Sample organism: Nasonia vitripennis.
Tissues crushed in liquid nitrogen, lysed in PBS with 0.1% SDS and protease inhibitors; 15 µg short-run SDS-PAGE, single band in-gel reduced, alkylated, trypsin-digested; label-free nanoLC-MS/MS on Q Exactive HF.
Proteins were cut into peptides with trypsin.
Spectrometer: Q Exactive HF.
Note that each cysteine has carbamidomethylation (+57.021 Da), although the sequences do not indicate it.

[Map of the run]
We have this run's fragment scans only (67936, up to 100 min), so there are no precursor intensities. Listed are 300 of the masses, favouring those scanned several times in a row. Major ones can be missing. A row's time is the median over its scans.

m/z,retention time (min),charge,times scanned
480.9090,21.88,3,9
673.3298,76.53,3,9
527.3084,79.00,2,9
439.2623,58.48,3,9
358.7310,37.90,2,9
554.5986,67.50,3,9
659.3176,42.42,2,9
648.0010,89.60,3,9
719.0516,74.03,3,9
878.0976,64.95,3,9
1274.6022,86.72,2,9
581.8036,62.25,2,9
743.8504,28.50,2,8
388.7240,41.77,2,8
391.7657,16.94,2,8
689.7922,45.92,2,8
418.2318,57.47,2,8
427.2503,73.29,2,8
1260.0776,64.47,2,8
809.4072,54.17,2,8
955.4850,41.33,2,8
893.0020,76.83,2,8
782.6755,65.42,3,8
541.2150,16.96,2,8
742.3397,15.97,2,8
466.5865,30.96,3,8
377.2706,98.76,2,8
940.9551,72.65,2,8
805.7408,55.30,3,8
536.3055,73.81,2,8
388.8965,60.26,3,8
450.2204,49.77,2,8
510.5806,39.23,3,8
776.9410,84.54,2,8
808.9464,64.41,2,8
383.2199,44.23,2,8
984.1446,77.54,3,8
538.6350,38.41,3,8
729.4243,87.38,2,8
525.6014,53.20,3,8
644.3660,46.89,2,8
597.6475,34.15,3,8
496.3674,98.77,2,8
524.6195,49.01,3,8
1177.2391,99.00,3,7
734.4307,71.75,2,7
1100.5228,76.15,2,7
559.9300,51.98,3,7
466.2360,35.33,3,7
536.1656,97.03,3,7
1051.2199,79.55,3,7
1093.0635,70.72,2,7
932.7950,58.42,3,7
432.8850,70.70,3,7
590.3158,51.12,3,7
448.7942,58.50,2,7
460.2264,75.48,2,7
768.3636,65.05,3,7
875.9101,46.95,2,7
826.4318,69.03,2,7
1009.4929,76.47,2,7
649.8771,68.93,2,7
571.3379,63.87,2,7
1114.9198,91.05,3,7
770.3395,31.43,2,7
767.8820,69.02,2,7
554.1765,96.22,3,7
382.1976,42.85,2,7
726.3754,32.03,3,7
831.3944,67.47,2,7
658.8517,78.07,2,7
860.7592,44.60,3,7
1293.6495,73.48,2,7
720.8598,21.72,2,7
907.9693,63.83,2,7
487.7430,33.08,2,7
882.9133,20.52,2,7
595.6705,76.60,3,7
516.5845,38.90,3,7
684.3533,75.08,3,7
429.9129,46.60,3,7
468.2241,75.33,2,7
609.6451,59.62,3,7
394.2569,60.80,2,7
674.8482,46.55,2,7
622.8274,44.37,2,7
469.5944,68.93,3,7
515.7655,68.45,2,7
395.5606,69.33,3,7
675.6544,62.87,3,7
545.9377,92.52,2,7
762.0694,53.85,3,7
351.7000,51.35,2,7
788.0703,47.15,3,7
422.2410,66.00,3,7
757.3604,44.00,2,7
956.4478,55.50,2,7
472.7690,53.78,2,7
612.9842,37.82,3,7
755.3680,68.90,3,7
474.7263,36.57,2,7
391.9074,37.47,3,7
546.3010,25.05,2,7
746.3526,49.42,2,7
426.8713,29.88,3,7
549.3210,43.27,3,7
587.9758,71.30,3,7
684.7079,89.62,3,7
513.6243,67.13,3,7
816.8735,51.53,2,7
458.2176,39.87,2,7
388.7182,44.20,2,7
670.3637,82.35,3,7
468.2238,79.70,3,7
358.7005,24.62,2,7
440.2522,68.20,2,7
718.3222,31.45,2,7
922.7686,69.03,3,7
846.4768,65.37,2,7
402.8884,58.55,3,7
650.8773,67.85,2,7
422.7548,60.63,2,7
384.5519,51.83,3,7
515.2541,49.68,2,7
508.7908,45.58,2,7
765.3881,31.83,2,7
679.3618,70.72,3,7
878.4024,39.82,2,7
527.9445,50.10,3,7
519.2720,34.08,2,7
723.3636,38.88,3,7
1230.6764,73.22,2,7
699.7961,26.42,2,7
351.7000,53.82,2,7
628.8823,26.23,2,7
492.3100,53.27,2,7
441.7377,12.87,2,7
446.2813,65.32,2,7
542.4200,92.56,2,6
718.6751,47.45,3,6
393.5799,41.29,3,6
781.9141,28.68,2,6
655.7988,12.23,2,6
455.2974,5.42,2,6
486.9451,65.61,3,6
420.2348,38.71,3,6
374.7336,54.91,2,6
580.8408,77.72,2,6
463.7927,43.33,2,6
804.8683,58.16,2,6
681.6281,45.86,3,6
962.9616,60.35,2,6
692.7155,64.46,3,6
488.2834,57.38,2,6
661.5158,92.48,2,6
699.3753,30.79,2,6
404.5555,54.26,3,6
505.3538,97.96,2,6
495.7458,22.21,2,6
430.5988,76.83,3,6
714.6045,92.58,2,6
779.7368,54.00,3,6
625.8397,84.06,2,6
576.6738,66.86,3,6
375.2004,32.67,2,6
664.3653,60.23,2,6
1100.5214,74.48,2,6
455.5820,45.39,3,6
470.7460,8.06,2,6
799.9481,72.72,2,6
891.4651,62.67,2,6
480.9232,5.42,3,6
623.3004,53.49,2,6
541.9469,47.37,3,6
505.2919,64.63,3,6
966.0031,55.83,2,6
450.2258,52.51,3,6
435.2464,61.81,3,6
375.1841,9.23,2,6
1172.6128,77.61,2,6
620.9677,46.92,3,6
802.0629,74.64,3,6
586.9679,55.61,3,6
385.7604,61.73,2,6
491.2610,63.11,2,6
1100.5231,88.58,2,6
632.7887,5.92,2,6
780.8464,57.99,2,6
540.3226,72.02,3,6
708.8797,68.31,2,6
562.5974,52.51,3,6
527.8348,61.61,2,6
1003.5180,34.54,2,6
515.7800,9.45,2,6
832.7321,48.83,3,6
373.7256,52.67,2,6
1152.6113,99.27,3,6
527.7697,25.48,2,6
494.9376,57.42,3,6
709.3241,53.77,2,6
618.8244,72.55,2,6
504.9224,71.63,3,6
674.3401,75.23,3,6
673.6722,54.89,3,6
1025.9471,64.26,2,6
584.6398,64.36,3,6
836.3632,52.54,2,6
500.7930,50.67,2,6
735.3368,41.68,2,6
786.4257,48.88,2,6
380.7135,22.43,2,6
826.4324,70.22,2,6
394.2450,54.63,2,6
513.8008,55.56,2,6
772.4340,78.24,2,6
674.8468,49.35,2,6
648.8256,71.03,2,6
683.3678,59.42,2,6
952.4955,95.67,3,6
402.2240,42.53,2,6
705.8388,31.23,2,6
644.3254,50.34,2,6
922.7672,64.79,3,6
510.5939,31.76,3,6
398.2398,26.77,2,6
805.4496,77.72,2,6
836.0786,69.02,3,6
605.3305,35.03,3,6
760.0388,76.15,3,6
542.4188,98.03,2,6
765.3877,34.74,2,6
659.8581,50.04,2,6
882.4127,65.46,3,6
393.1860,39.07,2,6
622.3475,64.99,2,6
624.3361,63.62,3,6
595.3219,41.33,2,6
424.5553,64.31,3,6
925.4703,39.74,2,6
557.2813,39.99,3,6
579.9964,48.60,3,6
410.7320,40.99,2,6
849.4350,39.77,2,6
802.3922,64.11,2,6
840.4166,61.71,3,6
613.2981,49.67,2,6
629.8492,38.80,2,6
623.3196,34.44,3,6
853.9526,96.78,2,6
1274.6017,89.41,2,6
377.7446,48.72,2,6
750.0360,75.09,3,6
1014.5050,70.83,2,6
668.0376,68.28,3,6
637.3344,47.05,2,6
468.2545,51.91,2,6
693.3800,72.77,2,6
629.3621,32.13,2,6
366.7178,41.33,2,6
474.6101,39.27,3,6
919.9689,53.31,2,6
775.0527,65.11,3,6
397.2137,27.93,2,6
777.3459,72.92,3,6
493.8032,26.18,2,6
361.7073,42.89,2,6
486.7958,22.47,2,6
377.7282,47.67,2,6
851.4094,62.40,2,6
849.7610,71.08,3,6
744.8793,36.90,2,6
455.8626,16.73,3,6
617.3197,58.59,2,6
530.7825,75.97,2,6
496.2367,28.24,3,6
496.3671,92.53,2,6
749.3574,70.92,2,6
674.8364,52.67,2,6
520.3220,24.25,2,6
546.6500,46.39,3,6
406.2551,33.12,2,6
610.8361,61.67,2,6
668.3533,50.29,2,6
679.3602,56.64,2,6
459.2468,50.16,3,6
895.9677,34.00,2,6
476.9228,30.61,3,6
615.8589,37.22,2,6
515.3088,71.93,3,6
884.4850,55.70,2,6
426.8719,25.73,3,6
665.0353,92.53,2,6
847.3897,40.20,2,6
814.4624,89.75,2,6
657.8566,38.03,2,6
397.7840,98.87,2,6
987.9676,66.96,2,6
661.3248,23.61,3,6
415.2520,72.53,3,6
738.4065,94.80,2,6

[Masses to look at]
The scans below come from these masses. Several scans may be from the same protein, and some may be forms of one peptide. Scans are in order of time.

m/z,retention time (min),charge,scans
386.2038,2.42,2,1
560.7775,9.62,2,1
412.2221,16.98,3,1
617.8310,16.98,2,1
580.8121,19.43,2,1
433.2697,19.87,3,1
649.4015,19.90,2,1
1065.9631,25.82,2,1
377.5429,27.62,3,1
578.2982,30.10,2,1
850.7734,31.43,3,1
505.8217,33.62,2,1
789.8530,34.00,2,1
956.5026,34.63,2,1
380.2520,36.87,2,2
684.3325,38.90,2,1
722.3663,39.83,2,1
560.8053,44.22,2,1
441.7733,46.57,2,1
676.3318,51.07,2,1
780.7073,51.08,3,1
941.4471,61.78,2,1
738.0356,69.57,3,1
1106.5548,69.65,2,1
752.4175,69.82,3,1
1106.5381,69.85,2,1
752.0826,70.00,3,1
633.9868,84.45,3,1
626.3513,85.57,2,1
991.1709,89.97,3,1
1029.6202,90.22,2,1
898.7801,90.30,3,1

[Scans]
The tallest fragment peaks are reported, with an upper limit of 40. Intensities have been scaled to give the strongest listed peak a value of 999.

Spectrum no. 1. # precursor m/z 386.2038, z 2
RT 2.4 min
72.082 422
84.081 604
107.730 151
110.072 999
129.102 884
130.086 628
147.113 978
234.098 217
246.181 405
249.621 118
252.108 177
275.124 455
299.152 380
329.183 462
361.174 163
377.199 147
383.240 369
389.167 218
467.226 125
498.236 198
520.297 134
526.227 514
What each peak is: y1 +K = 147.113, y2 +V = 246.181, y3 +H = 383.240, y4 +H = 520.297, y5++ +H = 329.183, b3 +GGH = 252.108, b4 +H = 389.167, b5 +H = 526.227, y1-H2O = 129.102, y1-NH3 = 130.086, b3-H2O = 234.098, a4 = 361.174, p-H2O++ = 377.199, HH internal = 275.124, immonium V = 72.082, immonium K-NH3 = 84.081, immonium H = 110.072
Putative peptide: GGHHHVK
Probability: 0.99
Not ruled out: none in contention
Source protein: Complex I-B12 (100116085, A0A7M6UDE5)

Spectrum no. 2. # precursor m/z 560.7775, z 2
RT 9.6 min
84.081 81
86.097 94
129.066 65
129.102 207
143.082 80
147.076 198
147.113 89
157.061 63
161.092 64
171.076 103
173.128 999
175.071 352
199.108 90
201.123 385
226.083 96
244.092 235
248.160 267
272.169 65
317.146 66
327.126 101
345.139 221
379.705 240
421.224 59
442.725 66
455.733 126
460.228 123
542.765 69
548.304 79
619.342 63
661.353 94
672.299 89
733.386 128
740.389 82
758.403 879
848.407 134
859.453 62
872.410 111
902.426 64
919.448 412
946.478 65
What each peak is: y1 +K = 147.113, y6 = 661.353, y7 +P = 758.403, y7++ = 379.705, y8 +T = 859.453, y9 +S = 946.478, b2 +SS = 175.071, y1-H2O = 129.102, y7-H2O = 740.389, y8-H2O++ = 421.224, b2-H2O = 157.061, b3-H2O = 244.092, b4-H2O = 345.139, a2 = 147.076, TQS internal = 317.146, immonium K-NH3 = 84.081
Putative peptide: SSSTPTPTQSK
Probability: 0.99
Not ruled out: none in contention
Source protein: Heterochromatin protein 1 (100113560, A0A7M7GFS1)

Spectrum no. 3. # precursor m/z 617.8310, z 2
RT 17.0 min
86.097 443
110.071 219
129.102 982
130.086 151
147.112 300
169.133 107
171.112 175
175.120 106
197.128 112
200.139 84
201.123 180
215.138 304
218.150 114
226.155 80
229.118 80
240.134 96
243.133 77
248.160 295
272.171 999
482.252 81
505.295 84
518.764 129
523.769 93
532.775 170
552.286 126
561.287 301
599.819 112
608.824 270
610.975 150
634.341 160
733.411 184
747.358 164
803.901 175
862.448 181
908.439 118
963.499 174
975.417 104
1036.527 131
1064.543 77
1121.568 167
What each peak is: y1 +K = 147.112, y2 +T = 248.160, y4 +KE = 505.295, y5 +E = 634.341, y6 +V = 733.411, y7 +E = 862.448, y8 +T = 963.499, y8++ = 482.252, y9 +T = 1064.543, y9++ = 532.775, y10 +G = 1121.568, y10++ = 561.287, b2 +IG = 171.112, y1-H2O = 129.102, y1-NH3 = 130.086, y9-H2O++ = 523.769, y10-H2O++ = 552.286, p-H2O++ = 608.824, EV-CO internal = 201.123, EV internal = 229.118, immonium L/I = 86.097
Putative peptide: IGTTEVEKETK
Probability: 0.99
Not ruled out: none in contention
Source protein: Bifunctional glutamate/proline--tRNA ligase (A0A7M7QFY7)

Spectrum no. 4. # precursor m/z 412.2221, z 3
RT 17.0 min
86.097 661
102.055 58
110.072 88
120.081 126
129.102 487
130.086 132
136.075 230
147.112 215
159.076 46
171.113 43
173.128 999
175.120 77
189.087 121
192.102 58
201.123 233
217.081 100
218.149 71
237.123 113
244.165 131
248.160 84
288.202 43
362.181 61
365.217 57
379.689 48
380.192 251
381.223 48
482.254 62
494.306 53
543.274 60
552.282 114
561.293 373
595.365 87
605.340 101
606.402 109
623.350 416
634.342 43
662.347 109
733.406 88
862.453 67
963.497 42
The same neutral mass as scan 3, at another charge and at about the same time. The peaks in common include scan 3's y1, y2, y5, y6, y7, y8, y8++ and y10++.
What each peak is: y1 +K = 147.112, y2 +T = 248.160, y5 +EKE = 634.342, y6 +V = 733.406, y7 +E = 862.453, y8 +T = 963.497, y8++ = 482.254, y10++ +GT = 561.293, b2 +IG = 171.113, y1-H2O = 129.102, y1-NH3 = 130.086, y10-H2O++ = 552.282, a3 = 244.165, immonium L/I = 86.097, immonium E = 102.055
Putative peptide: IGTTEVEKETK
Probability: 0.99
Not ruled out: none in contention
Source protein: Bifunctional glutamate/proline--tRNA ligase (A0A7M7QFY7)

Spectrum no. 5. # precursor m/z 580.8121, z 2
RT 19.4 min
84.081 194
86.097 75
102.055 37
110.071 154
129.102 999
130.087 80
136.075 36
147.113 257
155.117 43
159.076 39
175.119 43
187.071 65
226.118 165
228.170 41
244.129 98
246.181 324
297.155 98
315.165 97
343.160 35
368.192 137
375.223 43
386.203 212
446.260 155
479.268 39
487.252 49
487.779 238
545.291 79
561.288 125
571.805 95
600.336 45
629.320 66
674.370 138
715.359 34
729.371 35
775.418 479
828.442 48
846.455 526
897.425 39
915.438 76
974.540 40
What each peak is: y1 +K = 147.113, y2 +V = 246.181, y3 +E = 375.223, y4 +A = 446.260, y5 +D = 561.288, y6 +I = 674.370, y7 +T = 775.418, y8 +A = 846.455, y9++ +K = 487.779, y10++ +D = 545.291, b2 +AD = 187.071, b3 +K = 315.165, b4 +A = 386.203, b5 +T = 487.252, b5++ = 244.129, b6 +I = 600.336, b7 +D = 715.359, b9 +AE = 915.438, y1-H2O = 129.102, y1-NH3 = 130.087, y2-H2O = 228.170, y8-H2O = 828.442, y9-NH3++ = 479.268, b3-H2O = 297.155, b4-H2O = 368.192, b9-H2O = 897.425, a2 = 159.076, p-H2O++ = 571.805, immonium K-NH3 = 84.081, immonium L/I = 86.097, immonium E = 102.055
Putative peptide: ADKATIDAEVK
Probability: 0.99
Not ruled out: none in contention
Source protein: Bifunctional glutamate/proline--tRNA ligase (A0A7M7QFY7)

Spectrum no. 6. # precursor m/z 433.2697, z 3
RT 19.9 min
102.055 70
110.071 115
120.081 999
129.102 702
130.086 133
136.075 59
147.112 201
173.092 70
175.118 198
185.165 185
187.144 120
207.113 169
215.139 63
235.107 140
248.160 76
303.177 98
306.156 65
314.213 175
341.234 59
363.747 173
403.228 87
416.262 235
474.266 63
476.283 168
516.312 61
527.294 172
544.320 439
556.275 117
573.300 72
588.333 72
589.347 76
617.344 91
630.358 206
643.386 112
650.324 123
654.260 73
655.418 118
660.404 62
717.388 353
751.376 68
What each peak is: y1 +R = 175.118, y2 +Q = 303.177, y3 +L = 416.262, y4 +Q = 544.320, y5 +V = 643.386, b6 = 655.418, y4-NH3 = 527.294, immonium E = 102.055
Putative peptide: VKKGEIVQLQR
Probability: 0.99
Not ruled out: none in contention
Source protein: Bifunctional glutamate/proline--tRNA ligase (A0A7M7QFY7)

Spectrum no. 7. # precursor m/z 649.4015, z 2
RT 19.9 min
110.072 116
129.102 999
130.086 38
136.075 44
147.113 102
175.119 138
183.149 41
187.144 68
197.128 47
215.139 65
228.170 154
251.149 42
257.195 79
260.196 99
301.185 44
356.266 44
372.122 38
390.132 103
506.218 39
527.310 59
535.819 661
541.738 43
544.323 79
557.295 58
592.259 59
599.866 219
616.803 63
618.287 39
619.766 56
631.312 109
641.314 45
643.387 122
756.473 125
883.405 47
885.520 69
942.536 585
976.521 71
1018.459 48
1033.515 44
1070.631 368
The same neutral mass as scan 6, in a different charge state and at about the same time. Shared peaks include that scan's y1, y4 and y5.
What each peak is: y1 +R = 175.119, y4 +QLQ = 544.323, y5 +V = 643.387, y6 +I = 756.473, y7 +E = 885.520, y8 +G = 942.536, y9 +K = 1070.631, y9++ = 535.819, y10++ +K = 599.866, b2 +VK = 228.170, b3 +K = 356.266, y9-NH3++ = 527.310, KK internal = 257.195
Putative peptide: VKKGEIVQLQR
Probability: 0.99
Not ruled out: none in contention
Source protein: Bifunctional glutamate/proline--tRNA ligase (A0A7M7QFY7)

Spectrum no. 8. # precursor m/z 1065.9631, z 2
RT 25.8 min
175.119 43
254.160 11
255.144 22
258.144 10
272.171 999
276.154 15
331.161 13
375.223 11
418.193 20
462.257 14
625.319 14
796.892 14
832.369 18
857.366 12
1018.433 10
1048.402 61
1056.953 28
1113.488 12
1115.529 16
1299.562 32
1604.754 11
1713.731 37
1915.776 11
What each peak is: y2 +EK = 276.154, y3 +V = 375.223, y4 +S = 462.257, y5 +Y = 625.319, y9 = 1113.488, y11 +GE = 1299.562, y15 = 1713.731, y15++ = 857.366, y17 +DS = 1915.776, b3 +SKD = 331.161, b4 +S = 418.193, b8 = 832.369, b10 +GE = 1018.433, y2-H2O = 258.144, p-H2O++ = 1056.953
Putative peptide: SKDSPSTEGETEEEYSVEK
Probability: 0.99
Not ruled out: none in contention
Source protein: Heterochromatin protein 1 (100113560, A0A7M7GFS1)

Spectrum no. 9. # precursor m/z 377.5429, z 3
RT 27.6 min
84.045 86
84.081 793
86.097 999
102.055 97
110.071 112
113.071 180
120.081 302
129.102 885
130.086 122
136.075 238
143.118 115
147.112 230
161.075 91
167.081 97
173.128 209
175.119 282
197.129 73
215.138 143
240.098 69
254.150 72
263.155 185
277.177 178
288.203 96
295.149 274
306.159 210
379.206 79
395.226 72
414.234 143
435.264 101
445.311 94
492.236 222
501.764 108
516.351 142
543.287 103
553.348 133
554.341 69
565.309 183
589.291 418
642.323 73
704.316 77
What each peak is: y1 +R = 175.119, y2 +M = 306.159, y3 +W = 492.236, y4 +P = 589.291, y4++ = 295.149, y5 +D = 704.316, y8++ +GLK = 501.764, b5-NH3++ = 263.155, GLKD internal = 414.234, immonium K-NH3 = 84.081, immonium L/I = 86.097
Putative peptide: KGLKDPWMR
Probability: 0.99
Not ruled out: none in contention
Source protein: Complex I-B12 (100116085, A0A7M6UDE5)

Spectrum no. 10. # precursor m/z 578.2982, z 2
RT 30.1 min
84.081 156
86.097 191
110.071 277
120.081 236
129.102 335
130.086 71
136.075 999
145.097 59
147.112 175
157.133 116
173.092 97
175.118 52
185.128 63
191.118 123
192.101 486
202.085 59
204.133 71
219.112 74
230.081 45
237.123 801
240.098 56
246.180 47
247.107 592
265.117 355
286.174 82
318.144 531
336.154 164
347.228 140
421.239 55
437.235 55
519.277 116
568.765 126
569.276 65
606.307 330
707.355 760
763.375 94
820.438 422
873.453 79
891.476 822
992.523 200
What each peak is: y1 +K = 147.112, y2 +V = 246.180, y3 +T = 347.228, y5 +GD = 519.277, y6 +S = 606.307, y7 +T = 707.355, y8 +L = 820.438, y9 +A = 891.476, y10 +T = 992.523, b2 +YT = 265.117, b3 +A = 336.154, y1-H2O = 129.102, y1-NH3 = 130.086, y9-H2O++ = 437.235, b2-H2O = 247.107, b3-H2O = 318.144, a2 = 237.123, TA-CO internal = 145.097, AL-CO internal = 157.133, TA internal = 173.092, AL internal = 185.128, TAL internal = 286.174, immonium K-NH3 = 84.081, immonium L/I = 86.097, immonium Y = 136.075
Putative peptide: YTALTSGDTVK
Probability: 0.99
Not ruled out: none in contention
Source protein: Bifunctional glutamate/proline--tRNA ligase (A0A7M7QFY7)

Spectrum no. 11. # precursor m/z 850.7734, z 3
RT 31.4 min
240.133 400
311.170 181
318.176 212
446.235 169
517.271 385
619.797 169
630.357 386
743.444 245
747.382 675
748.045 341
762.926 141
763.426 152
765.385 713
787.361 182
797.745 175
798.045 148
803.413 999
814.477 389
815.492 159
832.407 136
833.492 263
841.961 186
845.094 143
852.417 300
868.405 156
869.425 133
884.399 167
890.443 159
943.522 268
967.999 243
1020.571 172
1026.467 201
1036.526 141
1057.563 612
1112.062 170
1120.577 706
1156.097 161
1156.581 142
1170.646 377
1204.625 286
What each peak is: y3 +GNK = 318.176, y4 +Q = 446.235, y5 +A = 517.271, y6 +I = 630.357, y7 +I = 743.444, y8 +A = 814.477, y9 +E = 943.522, y10 +N = 1057.563, y11 +L = 1170.646, y14++ +PEK = 762.926, y16++ +AS = 841.961, y18++ +HD = 967.999, y19++ +H = 1036.526, y21++ +PA = 1120.577, y22++ +A = 1156.097, y23++ +P = 1204.625, y23+++ = 803.413, b3 +AAP = 240.133, b4 +A = 311.170, b9 = 868.405, b11 +AS = 1026.467, b15++ = 747.382, y21-NH3++ = 1112.062, p-NH3+++ = 845.094, y14++ 13C = 763.426
Putative peptide: AAPAPAHHDASPEKLNEAIIAQGNK
Probability: 0.99
Not ruled out: none in contention
Source protein: Bifunctional glutamate/proline--tRNA ligase (A0A7M7QFY7)

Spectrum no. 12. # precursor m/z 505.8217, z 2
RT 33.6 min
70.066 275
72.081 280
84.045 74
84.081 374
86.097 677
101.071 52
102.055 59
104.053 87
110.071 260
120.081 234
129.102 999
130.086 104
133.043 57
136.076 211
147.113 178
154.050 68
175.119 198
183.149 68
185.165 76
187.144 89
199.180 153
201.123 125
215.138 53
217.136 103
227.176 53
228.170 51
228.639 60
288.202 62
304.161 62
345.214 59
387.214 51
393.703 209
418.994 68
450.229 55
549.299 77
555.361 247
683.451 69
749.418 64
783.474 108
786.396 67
What each peak is: y1 +R = 175.119, y2 +I = 288.202, y5 +PVA = 555.361, y7 +ID = 783.474, b2 +KV = 228.170, immonium P = 70.066, immonium V = 72.081, immonium K-NH3 = 84.081, immonium L/I = 86.097
Putative peptide: KVIDPVAIR
Probability: 0.99
Not ruled out: none in contention
Source protein: Bifunctional glutamate/proline--tRNA ligase (A0A7M7QFY7)

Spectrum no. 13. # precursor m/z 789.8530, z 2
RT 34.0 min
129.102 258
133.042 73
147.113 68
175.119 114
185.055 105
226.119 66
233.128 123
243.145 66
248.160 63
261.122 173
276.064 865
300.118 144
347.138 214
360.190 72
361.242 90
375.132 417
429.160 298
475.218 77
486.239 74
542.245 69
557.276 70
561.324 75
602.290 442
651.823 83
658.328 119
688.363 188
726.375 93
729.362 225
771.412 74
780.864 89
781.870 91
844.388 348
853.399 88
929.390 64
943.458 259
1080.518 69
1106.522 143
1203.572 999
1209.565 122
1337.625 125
What each peak is: y1 +R = 175.119, y4 +HSS = 486.239, y5 +A = 557.276, y6 +T = 658.328, y7 +A = 729.362, y8 +D = 844.388, y9 +V = 943.458, y10 +Y = 1106.522, y11 +P = 1203.572, y11++ = 602.290, y12++ +V = 651.823, b2 +CD = 276.064, b3 +V = 375.132, a1 = 133.042, a3 = 347.138, PY-CO internal = 233.128, PY internal = 261.122, VPY internal = 360.190, DVPY internal = 475.218
Putative peptide: CDVPYVDATAHSSR via the M+1 peak
Probability: 0.99
Not ruled out: none in contention
Source protein: Bifunctional glutamate/proline--tRNA ligase (A0A7M7QFY7)

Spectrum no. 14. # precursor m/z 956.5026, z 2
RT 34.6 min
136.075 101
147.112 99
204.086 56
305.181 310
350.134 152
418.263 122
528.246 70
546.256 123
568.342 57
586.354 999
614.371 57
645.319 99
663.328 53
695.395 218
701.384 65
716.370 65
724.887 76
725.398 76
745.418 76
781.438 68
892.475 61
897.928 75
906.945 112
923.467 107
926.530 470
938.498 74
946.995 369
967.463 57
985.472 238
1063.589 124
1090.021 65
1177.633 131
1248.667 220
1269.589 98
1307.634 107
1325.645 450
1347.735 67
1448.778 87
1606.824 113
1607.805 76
What each peak is: y1 +K = 147.112, y3 +GT = 305.181, y4 +I = 418.263, y6 +PA = 586.354, y7 +D = 701.384, y9 +PK = 926.530, y10 +H = 1063.589, y11 +N = 1177.633, y12 +A = 1248.667, y13 +V = 1347.735, y14 +T = 1448.778, y14++ = 724.887, y15++ +L = 781.438, b3 +EGY = 350.134, b6 +LTV = 663.328, b9 +ANH = 985.472, b12 +PKD = 1325.645, b15 +PAI = 1606.824, y6-H2O = 568.342, b5-H2O = 546.256, b6-H2O = 645.319, b7-H2O = 716.370, b9-H2O = 967.463, b12-H2O = 1307.634, p-H2O++ = 946.995, immonium Y = 136.075
Putative peptide: EGYLTVANHPKDPAIGTK via the M+1 peak
Probability: 0.99
Not ruled out: none in contention
Source protein: Bifunctional glutamate/proline--tRNA ligase (A0A7M7QFY7)

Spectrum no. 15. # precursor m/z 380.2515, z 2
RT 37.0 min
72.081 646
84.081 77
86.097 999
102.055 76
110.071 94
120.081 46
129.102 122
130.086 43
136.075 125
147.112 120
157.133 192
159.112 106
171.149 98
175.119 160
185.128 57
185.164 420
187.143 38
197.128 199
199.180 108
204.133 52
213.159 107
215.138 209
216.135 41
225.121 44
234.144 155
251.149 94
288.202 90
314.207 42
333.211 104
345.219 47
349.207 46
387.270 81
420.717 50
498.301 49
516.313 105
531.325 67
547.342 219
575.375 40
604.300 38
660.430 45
What each peak is: y1 +K = 147.112, y2 +S = 234.144, y3 +V = 333.211, y5 +TL = 547.342, y6 +L = 660.430, b2 +VL = 213.159, b3 +T = 314.207, y1-H2O = 129.102, y1-NH3 = 130.086, y2-H2O = 216.135, y4-NH3++ = 215.138, a2 = 185.164, immonium V = 72.081, immonium K-NH3 = 84.081, immonium L/I = 86.097
Putative peptide: VLTLVSK
Probability: 0.99
Not ruled out: none in contention
Source protein: Bifunctional glutamate/proline--tRNA ligase (A0A7M7QFY7)

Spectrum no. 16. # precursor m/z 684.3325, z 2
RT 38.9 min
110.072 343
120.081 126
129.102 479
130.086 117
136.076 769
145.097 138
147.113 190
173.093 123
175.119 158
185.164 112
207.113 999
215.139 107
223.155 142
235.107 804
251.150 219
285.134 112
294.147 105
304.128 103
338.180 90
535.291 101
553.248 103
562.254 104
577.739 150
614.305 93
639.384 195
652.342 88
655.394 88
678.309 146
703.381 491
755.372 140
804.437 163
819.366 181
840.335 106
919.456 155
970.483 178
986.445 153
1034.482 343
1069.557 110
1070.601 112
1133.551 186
What each peak is: y1 +K = 147.113, y2 +M[Oxidation] = 294.147, y4 +LQ = 535.291, y6 +PA = 703.381, y8 +DT = 919.456, y9 +D = 1034.482, y10 +V = 1133.551, b2 +AY = 235.107, y1-H2O = 129.102, y1-NH3 = 130.086, y6-CH4SO = 639.384, y9-CH4SO = 970.483, y10-CH4SO = 1069.557, a2 = 207.113, immonium Y = 136.076
Putative peptide: AYVDDTPALQM[Oxidation]K
Probability: 0.99
Not ruled out: none in contention
Source protein: Bifunctional glutamate/proline--tRNA ligase (A0A7M7QFY7)

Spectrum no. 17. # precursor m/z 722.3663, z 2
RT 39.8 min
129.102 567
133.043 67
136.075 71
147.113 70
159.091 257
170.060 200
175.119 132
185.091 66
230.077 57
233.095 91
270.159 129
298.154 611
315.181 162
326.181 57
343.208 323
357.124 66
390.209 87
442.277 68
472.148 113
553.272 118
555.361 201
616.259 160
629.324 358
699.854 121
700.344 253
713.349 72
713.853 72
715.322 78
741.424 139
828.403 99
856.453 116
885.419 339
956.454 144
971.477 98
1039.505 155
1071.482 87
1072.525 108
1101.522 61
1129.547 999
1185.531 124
What each peak is: y1 +R = 175.119, y3 +PA = 343.208, y4 +V = 442.277, y5 +L = 555.361, y7 +AD = 741.424, y8 +D = 856.453, y9 +D = 971.477, y10 +T = 1072.525, y11 +G = 1129.547, y12++ +K = 629.324, b2 +WK = 315.181, b10 = 1101.522, y3-NH3 = 326.181, b2-NH3 = 298.154, p-NH3++ = 713.853, immonium W = 159.091
Putative peptide: WKGTDDADLVPAR
Probability: 0.99
Not ruled out: none in contention
Source protein: Heterochromatin protein 1 (100113560, A0A7M7GFS1)
Probably co-isolated: EMNDAGQFYTNR/2 at m/z 723.31, with y3 = 390.209, y4 = 553.272, y5 = 700.344, y6 = 828.403, y7 = 885.419, y8 = 956.454, y9 = 1071.482, y10 = 1185.531

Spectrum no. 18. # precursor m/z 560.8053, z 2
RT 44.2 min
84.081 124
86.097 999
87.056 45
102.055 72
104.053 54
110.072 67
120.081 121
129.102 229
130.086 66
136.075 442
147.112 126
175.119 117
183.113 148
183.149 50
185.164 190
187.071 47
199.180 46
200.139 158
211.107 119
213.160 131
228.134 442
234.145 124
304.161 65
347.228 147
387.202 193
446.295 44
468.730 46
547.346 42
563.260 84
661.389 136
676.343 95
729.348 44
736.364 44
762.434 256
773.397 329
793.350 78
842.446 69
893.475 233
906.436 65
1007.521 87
What each peak is: y1 +K = 147.112, y2 +S = 234.145, y3 +L = 347.228, y4 +V = 446.295, y5 +T = 547.346, y6 +N = 661.389, y7 +T = 762.434, y8 +M = 893.475, y9 +N = 1007.521, b2 +LN = 228.134, y1-H2O = 129.102, y1-NH3 = 130.086, b2-NH3 = 211.107, a2 = 200.139, VL-CO internal = 185.164, VL internal = 213.160, immonium K-NH3 = 84.081, immonium L/I = 86.097, immonium N = 87.056, immonium M = 104.053
Putative peptide: LNMTNTVLSK
Probability: 0.99
Not ruled out: none in contention
Source protein: Bifunctional glutamate/proline--tRNA ligase (A0A7M7QFY7)

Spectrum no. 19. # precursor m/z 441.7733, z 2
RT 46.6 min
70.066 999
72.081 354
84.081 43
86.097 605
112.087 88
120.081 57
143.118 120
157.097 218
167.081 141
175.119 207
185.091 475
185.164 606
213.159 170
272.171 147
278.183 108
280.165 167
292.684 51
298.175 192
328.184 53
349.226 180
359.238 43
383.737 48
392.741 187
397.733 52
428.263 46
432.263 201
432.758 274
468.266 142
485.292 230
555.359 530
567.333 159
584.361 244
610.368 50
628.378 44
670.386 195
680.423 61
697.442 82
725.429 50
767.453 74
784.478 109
What each peak is: y1 +R = 175.119, y3 +AI = 359.238, y5 +PV = 555.359, y5++ = 278.183, y6 +D = 670.386, b2 +VI = 213.159, b3 +D = 328.184, a2 = 185.164, immonium P = 70.066, immonium V = 72.081, immonium L/I = 86.097, immonium R-NH3 = 112.087
Putative peptide: VIDPVAIR
Probability: 0.98
Not ruled out: none in contention
Source protein: Bifunctional glutamate/proline--tRNA ligase (A0A7M7QFY7)

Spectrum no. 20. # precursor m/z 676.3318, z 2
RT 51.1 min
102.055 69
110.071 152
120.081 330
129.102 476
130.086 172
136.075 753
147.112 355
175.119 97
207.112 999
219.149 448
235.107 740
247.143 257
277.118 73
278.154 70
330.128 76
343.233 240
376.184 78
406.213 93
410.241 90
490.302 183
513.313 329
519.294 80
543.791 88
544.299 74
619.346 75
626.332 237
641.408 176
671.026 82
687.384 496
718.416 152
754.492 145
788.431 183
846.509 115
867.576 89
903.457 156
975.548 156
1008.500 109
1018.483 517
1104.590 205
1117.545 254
Relative to scan 16, this peptide measures about 16.00 Da lighter. Recurring here: that scan's b2 and y1. Moved by the same mass: that scan's y2 to 278.154, y4 to 519.294, y6 to 687.384, y8 to 903.457, y9 to 1018.483.
What each peak is: y1 +K = 147.112, y2 +M = 278.154, y3 +Q = 406.213, y4 +L = 519.294, y6 +PA = 687.384, y7 +T = 788.431, y8 +D = 903.457, y9 +D = 1018.483, y10 +V = 1117.545, b2 +AY = 235.107, y1-H2O = 129.102, y1-NH3 = 130.086, a2 = 207.112, VDD internal = 330.128, PALQ internal = 410.241, immonium Y = 136.075
Putative peptide: AYVDDTPALQMK
Probability: 0.99
Not ruled out: none in contention
Source protein: Bifunctional glutamate/proline--tRNA ligase (A0A7M7QFY7)

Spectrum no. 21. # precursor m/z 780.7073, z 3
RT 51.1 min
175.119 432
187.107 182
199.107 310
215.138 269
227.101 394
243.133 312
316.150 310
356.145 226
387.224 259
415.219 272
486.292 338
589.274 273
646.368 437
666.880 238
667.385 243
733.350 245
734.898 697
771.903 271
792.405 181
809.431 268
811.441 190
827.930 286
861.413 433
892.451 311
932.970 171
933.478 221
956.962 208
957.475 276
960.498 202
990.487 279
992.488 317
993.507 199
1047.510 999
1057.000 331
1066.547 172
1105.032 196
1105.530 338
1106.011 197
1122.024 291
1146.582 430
What each peak is: y1 +R = 175.119, y5 = 646.368, y6 +Y = 809.431, y13++ = 811.441, y15++ +QD = 932.970, y16++ +D = 990.487, y18++ +ND = 1105.032, y6-NH3 = 792.405, y15++ 13C = 933.478, y18++ 13C = 1105.530
Putative peptide: MNDDQDNEALKEKYPNLFR
Probability: 0.90
Not ruled out: PEEAEEADGPAAEEIYPPIRR via the M+1 peak - 0.05
The fragments do not clearly separate these candidates.
Source protein: Bifunctional glutamate/proline--tRNA ligase (A0A7M7QFY7)
Probably co-isolated: LSDVVSVQSCPEIK/2 at m/z 780.90, with b3 = 316.150, b4 = 415.219, y4 = 486.292, y6 = 733.350, y7 = 861.413, y9 = 1047.510, y10 = 1146.582

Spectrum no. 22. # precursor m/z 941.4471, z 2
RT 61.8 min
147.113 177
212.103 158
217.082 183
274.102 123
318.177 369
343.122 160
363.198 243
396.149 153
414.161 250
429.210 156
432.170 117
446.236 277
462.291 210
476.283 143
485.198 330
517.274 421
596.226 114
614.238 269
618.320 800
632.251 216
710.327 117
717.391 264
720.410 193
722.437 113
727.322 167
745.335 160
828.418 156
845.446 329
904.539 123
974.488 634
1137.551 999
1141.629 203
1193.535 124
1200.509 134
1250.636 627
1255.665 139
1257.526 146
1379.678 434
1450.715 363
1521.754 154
What each peak is: y1 +K = 147.113, y3 +GN = 318.177, y4 +Q = 446.236, y5 +A = 517.274, y6 +T = 618.320, y7 +V = 717.391, y8 +Q = 845.446, y9 +E = 974.488, y10 +Y = 1137.551, y11 +L = 1250.636, y12 +E = 1379.678, y13 +A = 1450.715, y14 +A = 1521.754, b2 +TD = 217.082, b3 +G = 274.102, b5 +SA = 432.170, b7 +AE = 632.251, b8 +L = 745.335, y4-NH3 = 429.210, y8-NH3 = 828.418, b4-H2O = 343.122, b5-H2O = 414.161, b6-H2O = 485.198, b7-H2O = 614.238, b8-H2O = 727.322
Putative peptide: TDGSAAELYEQVTAQGNK
Probability: 0.99
Not ruled out: none in contention
Source protein: Bifunctional glutamate/proline--tRNA ligase (A0A7M7QFY7)
Probably co-isolated: HTGPGIM[Oxidation]SM[Oxidation]ANAGPNTNGSQFFITTIK/3 at m/z 942.12, with y4 = 462.291, b7 = 710.327, y10 = 1141.629, b12 = 1200.509, y11 = 1255.665, b13 = 1257.526

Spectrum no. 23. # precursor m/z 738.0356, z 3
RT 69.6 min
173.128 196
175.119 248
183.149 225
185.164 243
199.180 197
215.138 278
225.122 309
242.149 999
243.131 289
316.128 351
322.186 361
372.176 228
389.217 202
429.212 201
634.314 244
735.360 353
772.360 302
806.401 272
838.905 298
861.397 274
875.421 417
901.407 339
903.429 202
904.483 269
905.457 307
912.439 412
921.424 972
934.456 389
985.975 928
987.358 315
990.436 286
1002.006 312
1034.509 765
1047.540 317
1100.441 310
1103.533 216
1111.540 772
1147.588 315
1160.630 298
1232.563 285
What each peak is: y1 +R = 175.119, y6 = 634.314, y7 +T = 735.360, y9 +GE = 921.424, y10 +L = 1034.509, y11 +I = 1147.588, y16++ = 838.905, y17++ +F = 912.439, y18++ +F = 985.975, b2 +LQ = 242.149, b3 +F = 389.217, b2-NH3 = 225.122
Putative peptide: LQFFGDNDKILGETSSDVAR
Probability: 0.99
Not ruled out: none in contention
Source protein: Bifunctional glutamate/proline--tRNA ligase (A0A7M7QFY7)
Probably co-isolated: WELLQQVDTSTR/2 at m/z 738.38, with b2 = 316.128, b3 = 429.212, y7 = 806.401, y8 = 934.456, y9 = 1047.540, y10 = 1160.630

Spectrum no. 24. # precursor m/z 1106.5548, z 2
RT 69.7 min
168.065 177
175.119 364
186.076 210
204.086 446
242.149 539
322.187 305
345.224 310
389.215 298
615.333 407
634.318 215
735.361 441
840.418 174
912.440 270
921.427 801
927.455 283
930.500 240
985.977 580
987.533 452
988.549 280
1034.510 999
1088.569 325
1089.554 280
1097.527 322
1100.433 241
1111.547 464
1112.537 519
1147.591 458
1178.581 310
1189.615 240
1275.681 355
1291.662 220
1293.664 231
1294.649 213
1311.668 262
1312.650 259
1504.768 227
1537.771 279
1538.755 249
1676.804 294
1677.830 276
Same neutral mass as scan 23, at another charge and at about the same time. The peaks in common include that scan's y1, y6, y7, y9, y10, y11, y17++ and y18++.
What each peak is: y1 +R = 175.119, y3 +VA = 345.224, y6 +SSD = 634.318, y7 +T = 735.361, y9 +GE = 921.427, y10 +L = 1034.510, y11 +I = 1147.591, y12 +K = 1275.681, y14 +ND = 1504.768, y16 +GD = 1676.804, y17++ +F = 912.440, y18++ +F = 985.977, b2 +LQ = 242.149, b3 +F = 389.215, b10 = 1178.581, b11 +L = 1291.662, p-H2O++ = 1097.527
Putative peptide: LQFFGDNDKILGETSSDVAR
Probability: 0.90
Not ruled out: none in contention
Source protein: Bifunctional glutamate/proline--tRNA ligase (A0A7M7QFY7)

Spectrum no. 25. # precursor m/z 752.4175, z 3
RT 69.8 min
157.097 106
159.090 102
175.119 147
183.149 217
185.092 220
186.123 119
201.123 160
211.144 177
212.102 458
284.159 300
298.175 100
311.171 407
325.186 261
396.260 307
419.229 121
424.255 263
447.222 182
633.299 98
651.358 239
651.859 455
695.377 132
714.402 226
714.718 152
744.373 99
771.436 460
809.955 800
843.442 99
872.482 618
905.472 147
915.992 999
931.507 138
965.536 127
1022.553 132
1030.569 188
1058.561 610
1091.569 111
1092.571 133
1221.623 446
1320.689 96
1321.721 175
What each peak is: y8 = 931.507, y9 +V = 1030.569, y11 +YK = 1321.721, y14++ +PSI = 809.955, y16++ +PD = 915.992, y17++ +V = 965.536, y18++ +N = 1022.553, b2 +LP = 211.144, b3 +N = 325.186, b4 +V = 424.255, a2 = 183.149, a4 = 396.260, PSI internal = 298.175, PNV internal = 311.171
Putative peptide: LPNVPDPSIYKVEDAKDLLK via the M+1 peak
Probability: 0.90
Not ruled out: none in contention
Source protein: Complex I-B12 (100116085, A0A7M6UDE5)

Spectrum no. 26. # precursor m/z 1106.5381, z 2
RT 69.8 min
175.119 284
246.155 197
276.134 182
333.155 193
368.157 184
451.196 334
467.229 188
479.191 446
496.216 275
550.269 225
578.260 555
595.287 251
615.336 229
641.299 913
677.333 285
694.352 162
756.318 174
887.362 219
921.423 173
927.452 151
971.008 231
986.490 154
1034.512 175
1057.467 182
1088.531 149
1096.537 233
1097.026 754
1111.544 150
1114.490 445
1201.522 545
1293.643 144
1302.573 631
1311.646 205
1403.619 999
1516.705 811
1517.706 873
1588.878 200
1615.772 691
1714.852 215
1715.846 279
Same neutral mass as scan 23, at another charge and at about the same time. Shared peaks include that scan's y1, y9 and y10.
What each peak is: y1 +R = 175.119, y2 +A = 246.155, y9 = 921.423, y10 +L = 1034.512
Putative peptide: LQFFGDNDKILGETSSDVAR
Probability: 0.60
Not ruled out: none in contention
Source protein: Bifunctional glutamate/proline--tRNA ligase (A0A7M7QFY7), if the peptide is right

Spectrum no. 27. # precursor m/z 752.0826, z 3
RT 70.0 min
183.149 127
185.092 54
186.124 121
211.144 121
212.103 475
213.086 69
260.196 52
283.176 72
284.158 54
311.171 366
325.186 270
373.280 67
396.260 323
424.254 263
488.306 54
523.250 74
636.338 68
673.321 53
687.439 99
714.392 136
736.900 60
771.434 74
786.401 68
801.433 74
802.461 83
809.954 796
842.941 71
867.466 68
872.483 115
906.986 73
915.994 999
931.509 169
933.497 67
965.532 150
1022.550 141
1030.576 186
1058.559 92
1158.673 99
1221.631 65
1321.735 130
What each peak is: y2 +LK = 260.196, y3 +L = 373.280, y4 +D = 488.306, y6 +AK = 687.439, y7 +D = 802.461, y8 +E = 931.509, y9 +V = 1030.576, y10 +K = 1158.673, y11 +Y = 1321.735, y14++ +PSI = 809.954, y15++ +D = 867.466, y16++ +P = 915.994, y17++ +V = 965.532, y18++ +N = 1022.550, b2 +LP = 211.144, b3 +N = 325.186, b4 +V = 424.254, b6 +PD = 636.338, b9 +PSI = 933.497, y14-NH3++ = 801.433, y16-H2O++ = 906.986, a2 = 183.149, a4 = 396.260, PS internal = 185.092, PN internal = 212.103, PD internal = 213.086, PNV internal = 311.171, PNVPD internal = 523.250, PDPSIY internal = 673.321
Putative peptide: LPNVPDPSIYKVEDAKDLLK
Probability: 0.99
Not ruled out: none in contention
Source protein: Complex I-B12 (100116085, A0A7M6UDE5)

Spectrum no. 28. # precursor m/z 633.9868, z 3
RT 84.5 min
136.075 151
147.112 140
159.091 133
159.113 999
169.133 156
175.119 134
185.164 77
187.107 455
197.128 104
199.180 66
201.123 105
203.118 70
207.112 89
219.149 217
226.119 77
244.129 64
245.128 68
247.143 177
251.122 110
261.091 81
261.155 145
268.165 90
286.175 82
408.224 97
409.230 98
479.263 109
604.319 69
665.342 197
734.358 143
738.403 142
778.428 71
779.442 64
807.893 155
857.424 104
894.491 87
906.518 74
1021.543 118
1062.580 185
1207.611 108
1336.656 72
What each peak is: y1 +K = 147.112, y2 +N = 261.155, y3 +F = 408.224, y4 +A = 479.263, y5 +W = 665.342, y6 +I = 778.428, y7 +K = 906.518, y8 +D = 1021.543, y9 +W = 1207.611, y9++ = 604.319, y10 +E = 1336.656, y11++ +M = 734.358, y12++ +F = 807.893, y13++ +V = 857.424, b2 +SV = 187.107, b3 +V = 286.175, y2-NH3 = 244.129, b3-H2O = 268.165, a2 = 159.113, VF-CO internal = 219.149, VF internal = 247.143, ME internal = 261.091, immonium W = 159.091
Putative peptide: SVVFMEWDKIWAFNK
Probability: 0.99
Not ruled out: none in contention
Source protein: Bifunctional glutamate/proline--tRNA ligase (A0A7M7QFY7)

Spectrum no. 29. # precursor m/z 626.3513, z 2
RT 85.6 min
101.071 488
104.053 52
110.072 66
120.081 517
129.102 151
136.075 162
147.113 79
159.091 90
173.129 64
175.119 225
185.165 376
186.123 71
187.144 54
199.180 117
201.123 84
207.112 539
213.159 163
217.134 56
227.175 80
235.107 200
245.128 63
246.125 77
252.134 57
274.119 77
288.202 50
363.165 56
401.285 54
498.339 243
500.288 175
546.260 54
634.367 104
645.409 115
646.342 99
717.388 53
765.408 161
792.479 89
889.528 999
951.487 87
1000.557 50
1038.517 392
What each peak is: y1 +R = 175.119, y2 +L = 288.202, y3 +L = 401.285, y4 +P = 498.339, y5 +F = 645.409, y6 +F = 792.479, y7 +P = 889.528, b2 +SF = 235.107, b3 +Q = 363.165, y8-NH3 = 1000.557, a2 = 207.112, LL-CO internal = 199.180, PF-CO internal = 217.134, LL internal = 227.175, PF internal = 245.128, immonium Q = 101.071, immonium F = 120.081
Putative peptide: SFQPFFPLLR
Probability: 0.90
Not ruled out: none in contention
Source protein: Uncharacterized protein (A0A7M7LTN1)
Probably co-isolated: IVSWMQAFIR/2 at m/z 625.84, with b2 = 213.159, y5 = 634.367, y6 = 765.408, y7 = 951.487, y8 = 1038.517

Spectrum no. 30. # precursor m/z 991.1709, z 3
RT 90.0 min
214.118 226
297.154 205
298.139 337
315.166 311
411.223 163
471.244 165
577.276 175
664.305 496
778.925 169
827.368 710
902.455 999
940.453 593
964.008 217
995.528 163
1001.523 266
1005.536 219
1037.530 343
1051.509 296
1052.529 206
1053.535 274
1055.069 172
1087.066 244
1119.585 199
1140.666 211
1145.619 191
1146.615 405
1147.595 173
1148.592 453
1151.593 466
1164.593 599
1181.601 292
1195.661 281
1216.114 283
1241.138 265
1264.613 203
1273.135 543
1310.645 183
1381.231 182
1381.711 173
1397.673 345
What each peak is: y4 = 577.276, y5 +S = 664.305, y6 +Y = 827.368, y7 +L = 940.453, y8 +L = 1053.535, y9 +Q = 1181.601, y10 +E = 1310.645, y11 +S = 1397.673, b9 = 1051.509, b10 +L = 1164.593, PAE internal = 298.139, LPAE internal = 411.223
Putative peptide: LSFKDPDTFLPAEISEQLLYSLCER
Probability: 0.90
Not ruled out: none in contention
Source protein: Uncharacterized protein (A0A7M7LTN1)

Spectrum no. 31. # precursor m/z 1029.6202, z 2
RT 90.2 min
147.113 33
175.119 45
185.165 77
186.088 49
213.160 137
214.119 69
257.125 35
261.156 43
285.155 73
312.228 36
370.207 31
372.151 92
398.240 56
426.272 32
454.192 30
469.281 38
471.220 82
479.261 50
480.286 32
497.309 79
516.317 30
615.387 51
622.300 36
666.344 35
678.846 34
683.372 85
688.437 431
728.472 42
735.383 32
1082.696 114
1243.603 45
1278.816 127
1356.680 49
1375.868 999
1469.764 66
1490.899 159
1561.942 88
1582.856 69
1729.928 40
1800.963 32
What each peak is: y1 +R = 175.119, y4 +EIV = 516.317, y5 +V = 615.387, y6 +I = 728.472, y10 = 1082.696, y12 +PV = 1278.816, y13 +P = 1375.868, y13++ = 688.437, y14 +D = 1490.899, y15 +A = 1561.942, b2 +LV = 213.160, b3 +V = 312.228, b4 +N = 426.272, b5 +A = 497.309, b7 +AD = 683.372, b5-NH3 = 480.286, b7-NH3 = 666.344, a2 = 185.165, NA internal = 186.088, VN internal = 214.119, NAA internal = 257.125, VNA internal = 285.155, NAAD internal = 372.151
Putative peptide: LVVNAADPPVGALLIVEIVR
Probability: 0.99
Not ruled out: none in contention
Source protein: Bifunctional glutamate/proline--tRNA ligase (A0A7M7QFY7)

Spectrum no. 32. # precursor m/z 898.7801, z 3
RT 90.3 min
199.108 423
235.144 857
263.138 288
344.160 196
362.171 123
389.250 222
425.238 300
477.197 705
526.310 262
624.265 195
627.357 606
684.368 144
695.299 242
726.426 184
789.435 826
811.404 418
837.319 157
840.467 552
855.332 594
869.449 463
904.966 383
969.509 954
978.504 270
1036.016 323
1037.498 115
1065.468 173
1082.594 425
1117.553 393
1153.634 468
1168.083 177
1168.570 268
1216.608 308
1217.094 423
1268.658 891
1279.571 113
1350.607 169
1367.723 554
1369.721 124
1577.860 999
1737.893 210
What each peak is: y3 +TLR = 389.250, y4 +H = 526.310, y5 +T = 627.357, y6 +V = 726.426, y7 +N = 840.467, y8 +E = 969.509, y9 +I = 1082.594, y10 +A = 1153.634, y11 +D = 1268.658, y12 +V = 1367.723, y12++ = 684.368, y14 +PI = 1577.860, y14++ = 789.435, y15 +C = 1737.893, y15++ = 869.449, y16++ +A = 904.966, y17++ +F = 978.504, y18++ +D = 1036.016, y19++ +Y = 1117.553, y20++ +T = 1168.083, y21++ +P = 1216.608, y21+++ = 811.404, b2 +VY = 263.138, a2 = 235.144, PT internal = 199.108, YPT-H2O internal = 344.160, YPT internal = 362.171, PIVD internal = 425.238, PTYD internal = 477.197, PTYDF internal = 624.265, PTYDFA internal = 695.299
Putative peptide: VYPTYDFACPIVDAIENVTHTLR
Probability: 0.99
Not ruled out: none in contention
Source protein: Bifunctional glutamate/proline--tRNA ligase (A0A7M7QFY7)

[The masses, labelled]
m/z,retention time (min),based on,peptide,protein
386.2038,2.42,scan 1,GGHHHVK,Complex I-B12 (A0A7M6UDE5)
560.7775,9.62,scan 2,SSSTPTPTQSK,Heterochromatin protein 1 (A0A7M7GFS1)
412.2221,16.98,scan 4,IGTTEVEKETK,Bifunctional glutamate/proline--tRNA ligase (A0A7M7QFY7)
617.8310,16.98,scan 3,IGTTEVEKETK,Bifunctional glutamate/proline--tRNA ligase (A0A7M7QFY7)
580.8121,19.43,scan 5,ADKATIDAEVK,Bifunctional glutamate/proline--tRNA ligase (A0A7M7QFY7)
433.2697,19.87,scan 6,VKKGEIVQLQR,Bifunctional glutamate/proline--tRNA ligase (A0A7M7QFY7)
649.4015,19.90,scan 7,VKKGEIVQLQR,Bifunctional glutamate/proline--tRNA ligase (A0A7M7QFY7)
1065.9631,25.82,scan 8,SKDSPSTEGETEEEYSVEK,Heterochromatin protein 1 (A0A7M7GFS1)
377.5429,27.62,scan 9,KGLKDPWMR,Complex I-B12 (A0A7M6UDE5)
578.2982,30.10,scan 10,YTALTSGDTVK,Bifunctional glutamate/proline--tRNA ligase (A0A7M7QFY7)
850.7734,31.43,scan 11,AAPAPAHHDASPEKLNEAIIAQGNK,Bifunctional glutamate/proline--tRNA ligase (A0A7M7QFY7)
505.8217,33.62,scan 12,KVIDPVAIR,Bifunctional glutamate/proline--tRNA ligase (A0A7M7QFY7)
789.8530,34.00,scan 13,CDVPYVDATAHSSR via the M+1 peak,Bifunctional glutamate/proline--tRNA ligase (A0A7M7QFY7)
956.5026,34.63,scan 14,EGYLTVANHPKDPAIGTK via the M+1 peak,Bifunctional glutamate/proline--tRNA ligase (A0A7M7QFY7)
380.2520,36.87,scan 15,VLTLVSK,Bifunctional glutamate/proline--tRNA ligase (A0A7M7QFY7)
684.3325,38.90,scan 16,AYVDDTPALQM[Oxidation]K,Bifunctional glutamate/proline--tRNA ligase (A0A7M7QFY7)
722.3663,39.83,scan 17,WKGTDDADLVPAR,Heterochromatin protein 1 (A0A7M7GFS1)
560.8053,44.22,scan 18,LNMTNTVLSK,Bifunctional glutamate/proline--tRNA ligase (A0A7M7QFY7)
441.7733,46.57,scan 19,VIDPVAIR,Bifunctional glutamate/proline--tRNA ligase (A0A7M7QFY7)
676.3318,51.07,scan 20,AYVDDTPALQMK,Bifunctional glutamate/proline--tRNA ligase (A0A7M7QFY7)
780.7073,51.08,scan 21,MNDDQDNEALKEKYPNLFR,Bifunctional glutamate/proline--tRNA ligase (A0A7M7QFY7)
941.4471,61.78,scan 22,TDGSAAELYEQVTAQGNK,Bifunctional glutamate/proline--tRNA ligase (A0A7M7QFY7)
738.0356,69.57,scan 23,LQFFGDNDKILGETSSDVAR,Bifunctional glutamate/proline--tRNA ligase (A0A7M7QFY7)
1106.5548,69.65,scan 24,LQFFGDNDKILGETSSDVAR,Bifunctional glutamate/proline--tRNA ligase (A0A7M7QFY7)
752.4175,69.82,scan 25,LPNVPDPSIYKVEDAKDLLK via the M+1 peak,Complex I-B12 (A0A7M6UDE5)
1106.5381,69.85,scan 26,LQFFGDNDKILGETSSDVAR (uncertain),"Bifunctional glutamate/proline--tRNA ligase (A0A7M7QFY7), if the peptide is right"
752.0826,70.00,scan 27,LPNVPDPSIYKVEDAKDLLK,Complex I-B12 (A0A7M6UDE5)
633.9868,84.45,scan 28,SVVFMEWDKIWAFNK,Bifunctional glutamate/proline--tRNA ligase (A0A7M7QFY7)
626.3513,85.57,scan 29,SFQPFFPLLR,Uncharacterized protein (A0A7M7LTN1)
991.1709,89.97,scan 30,LSFKDPDTFLPAEISEQLLYSLCER,Uncharacterized protein (A0A7M7LTN1)
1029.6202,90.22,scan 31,LVVNAADPPVGALLIVEIVR,Bifunctional glutamate/proline--tRNA ligase (A0A7M7QFY7)
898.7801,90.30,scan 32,VYPTYDFACPIVDAIENVTHTLR,Bifunctional glutamate/proline--tRNA ligase (A0A7M7QFY7)

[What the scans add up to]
- Scans 1, 9, 25 and 27: 3 peptides of Complex I-B12 (100116085, A0A7M6UDE5). These scans cover residues 2-28 and 36-44 of its 109 residues.
- Scans 2, 8 and 17: 3 peptides of Heterochromatin protein 1 (100113560, A0A7M7GFS1). These scans cover residues 4-22, 90-100 and 137-149 of its 185 residues.
- Scans 3, 4, 5, 6, 7, 10, 11, 12, 13, 14, 15, 16, 18, 19, 20, 21, 22, 23, 24, 28, 31 and 32: 18 peptides of Bifunctional glutamate/proline--tRNA ligase (A0A7M7QFY7). These scans cover residues 5-24, 46-65, 137-155, 169-175, 306-317, 390-412, 443-452, 500-534, 542-559, 688-698, 704-717, 742-770, 779-789 and 816-840 of its 1706 residues. Scan 26 may belong here too.
- Scans 29 and 30: 2 peptides of Uncharacterized protein (A0A7M7LTN1). These scans cover residues 81-105 and 708-717 of its 788 residues.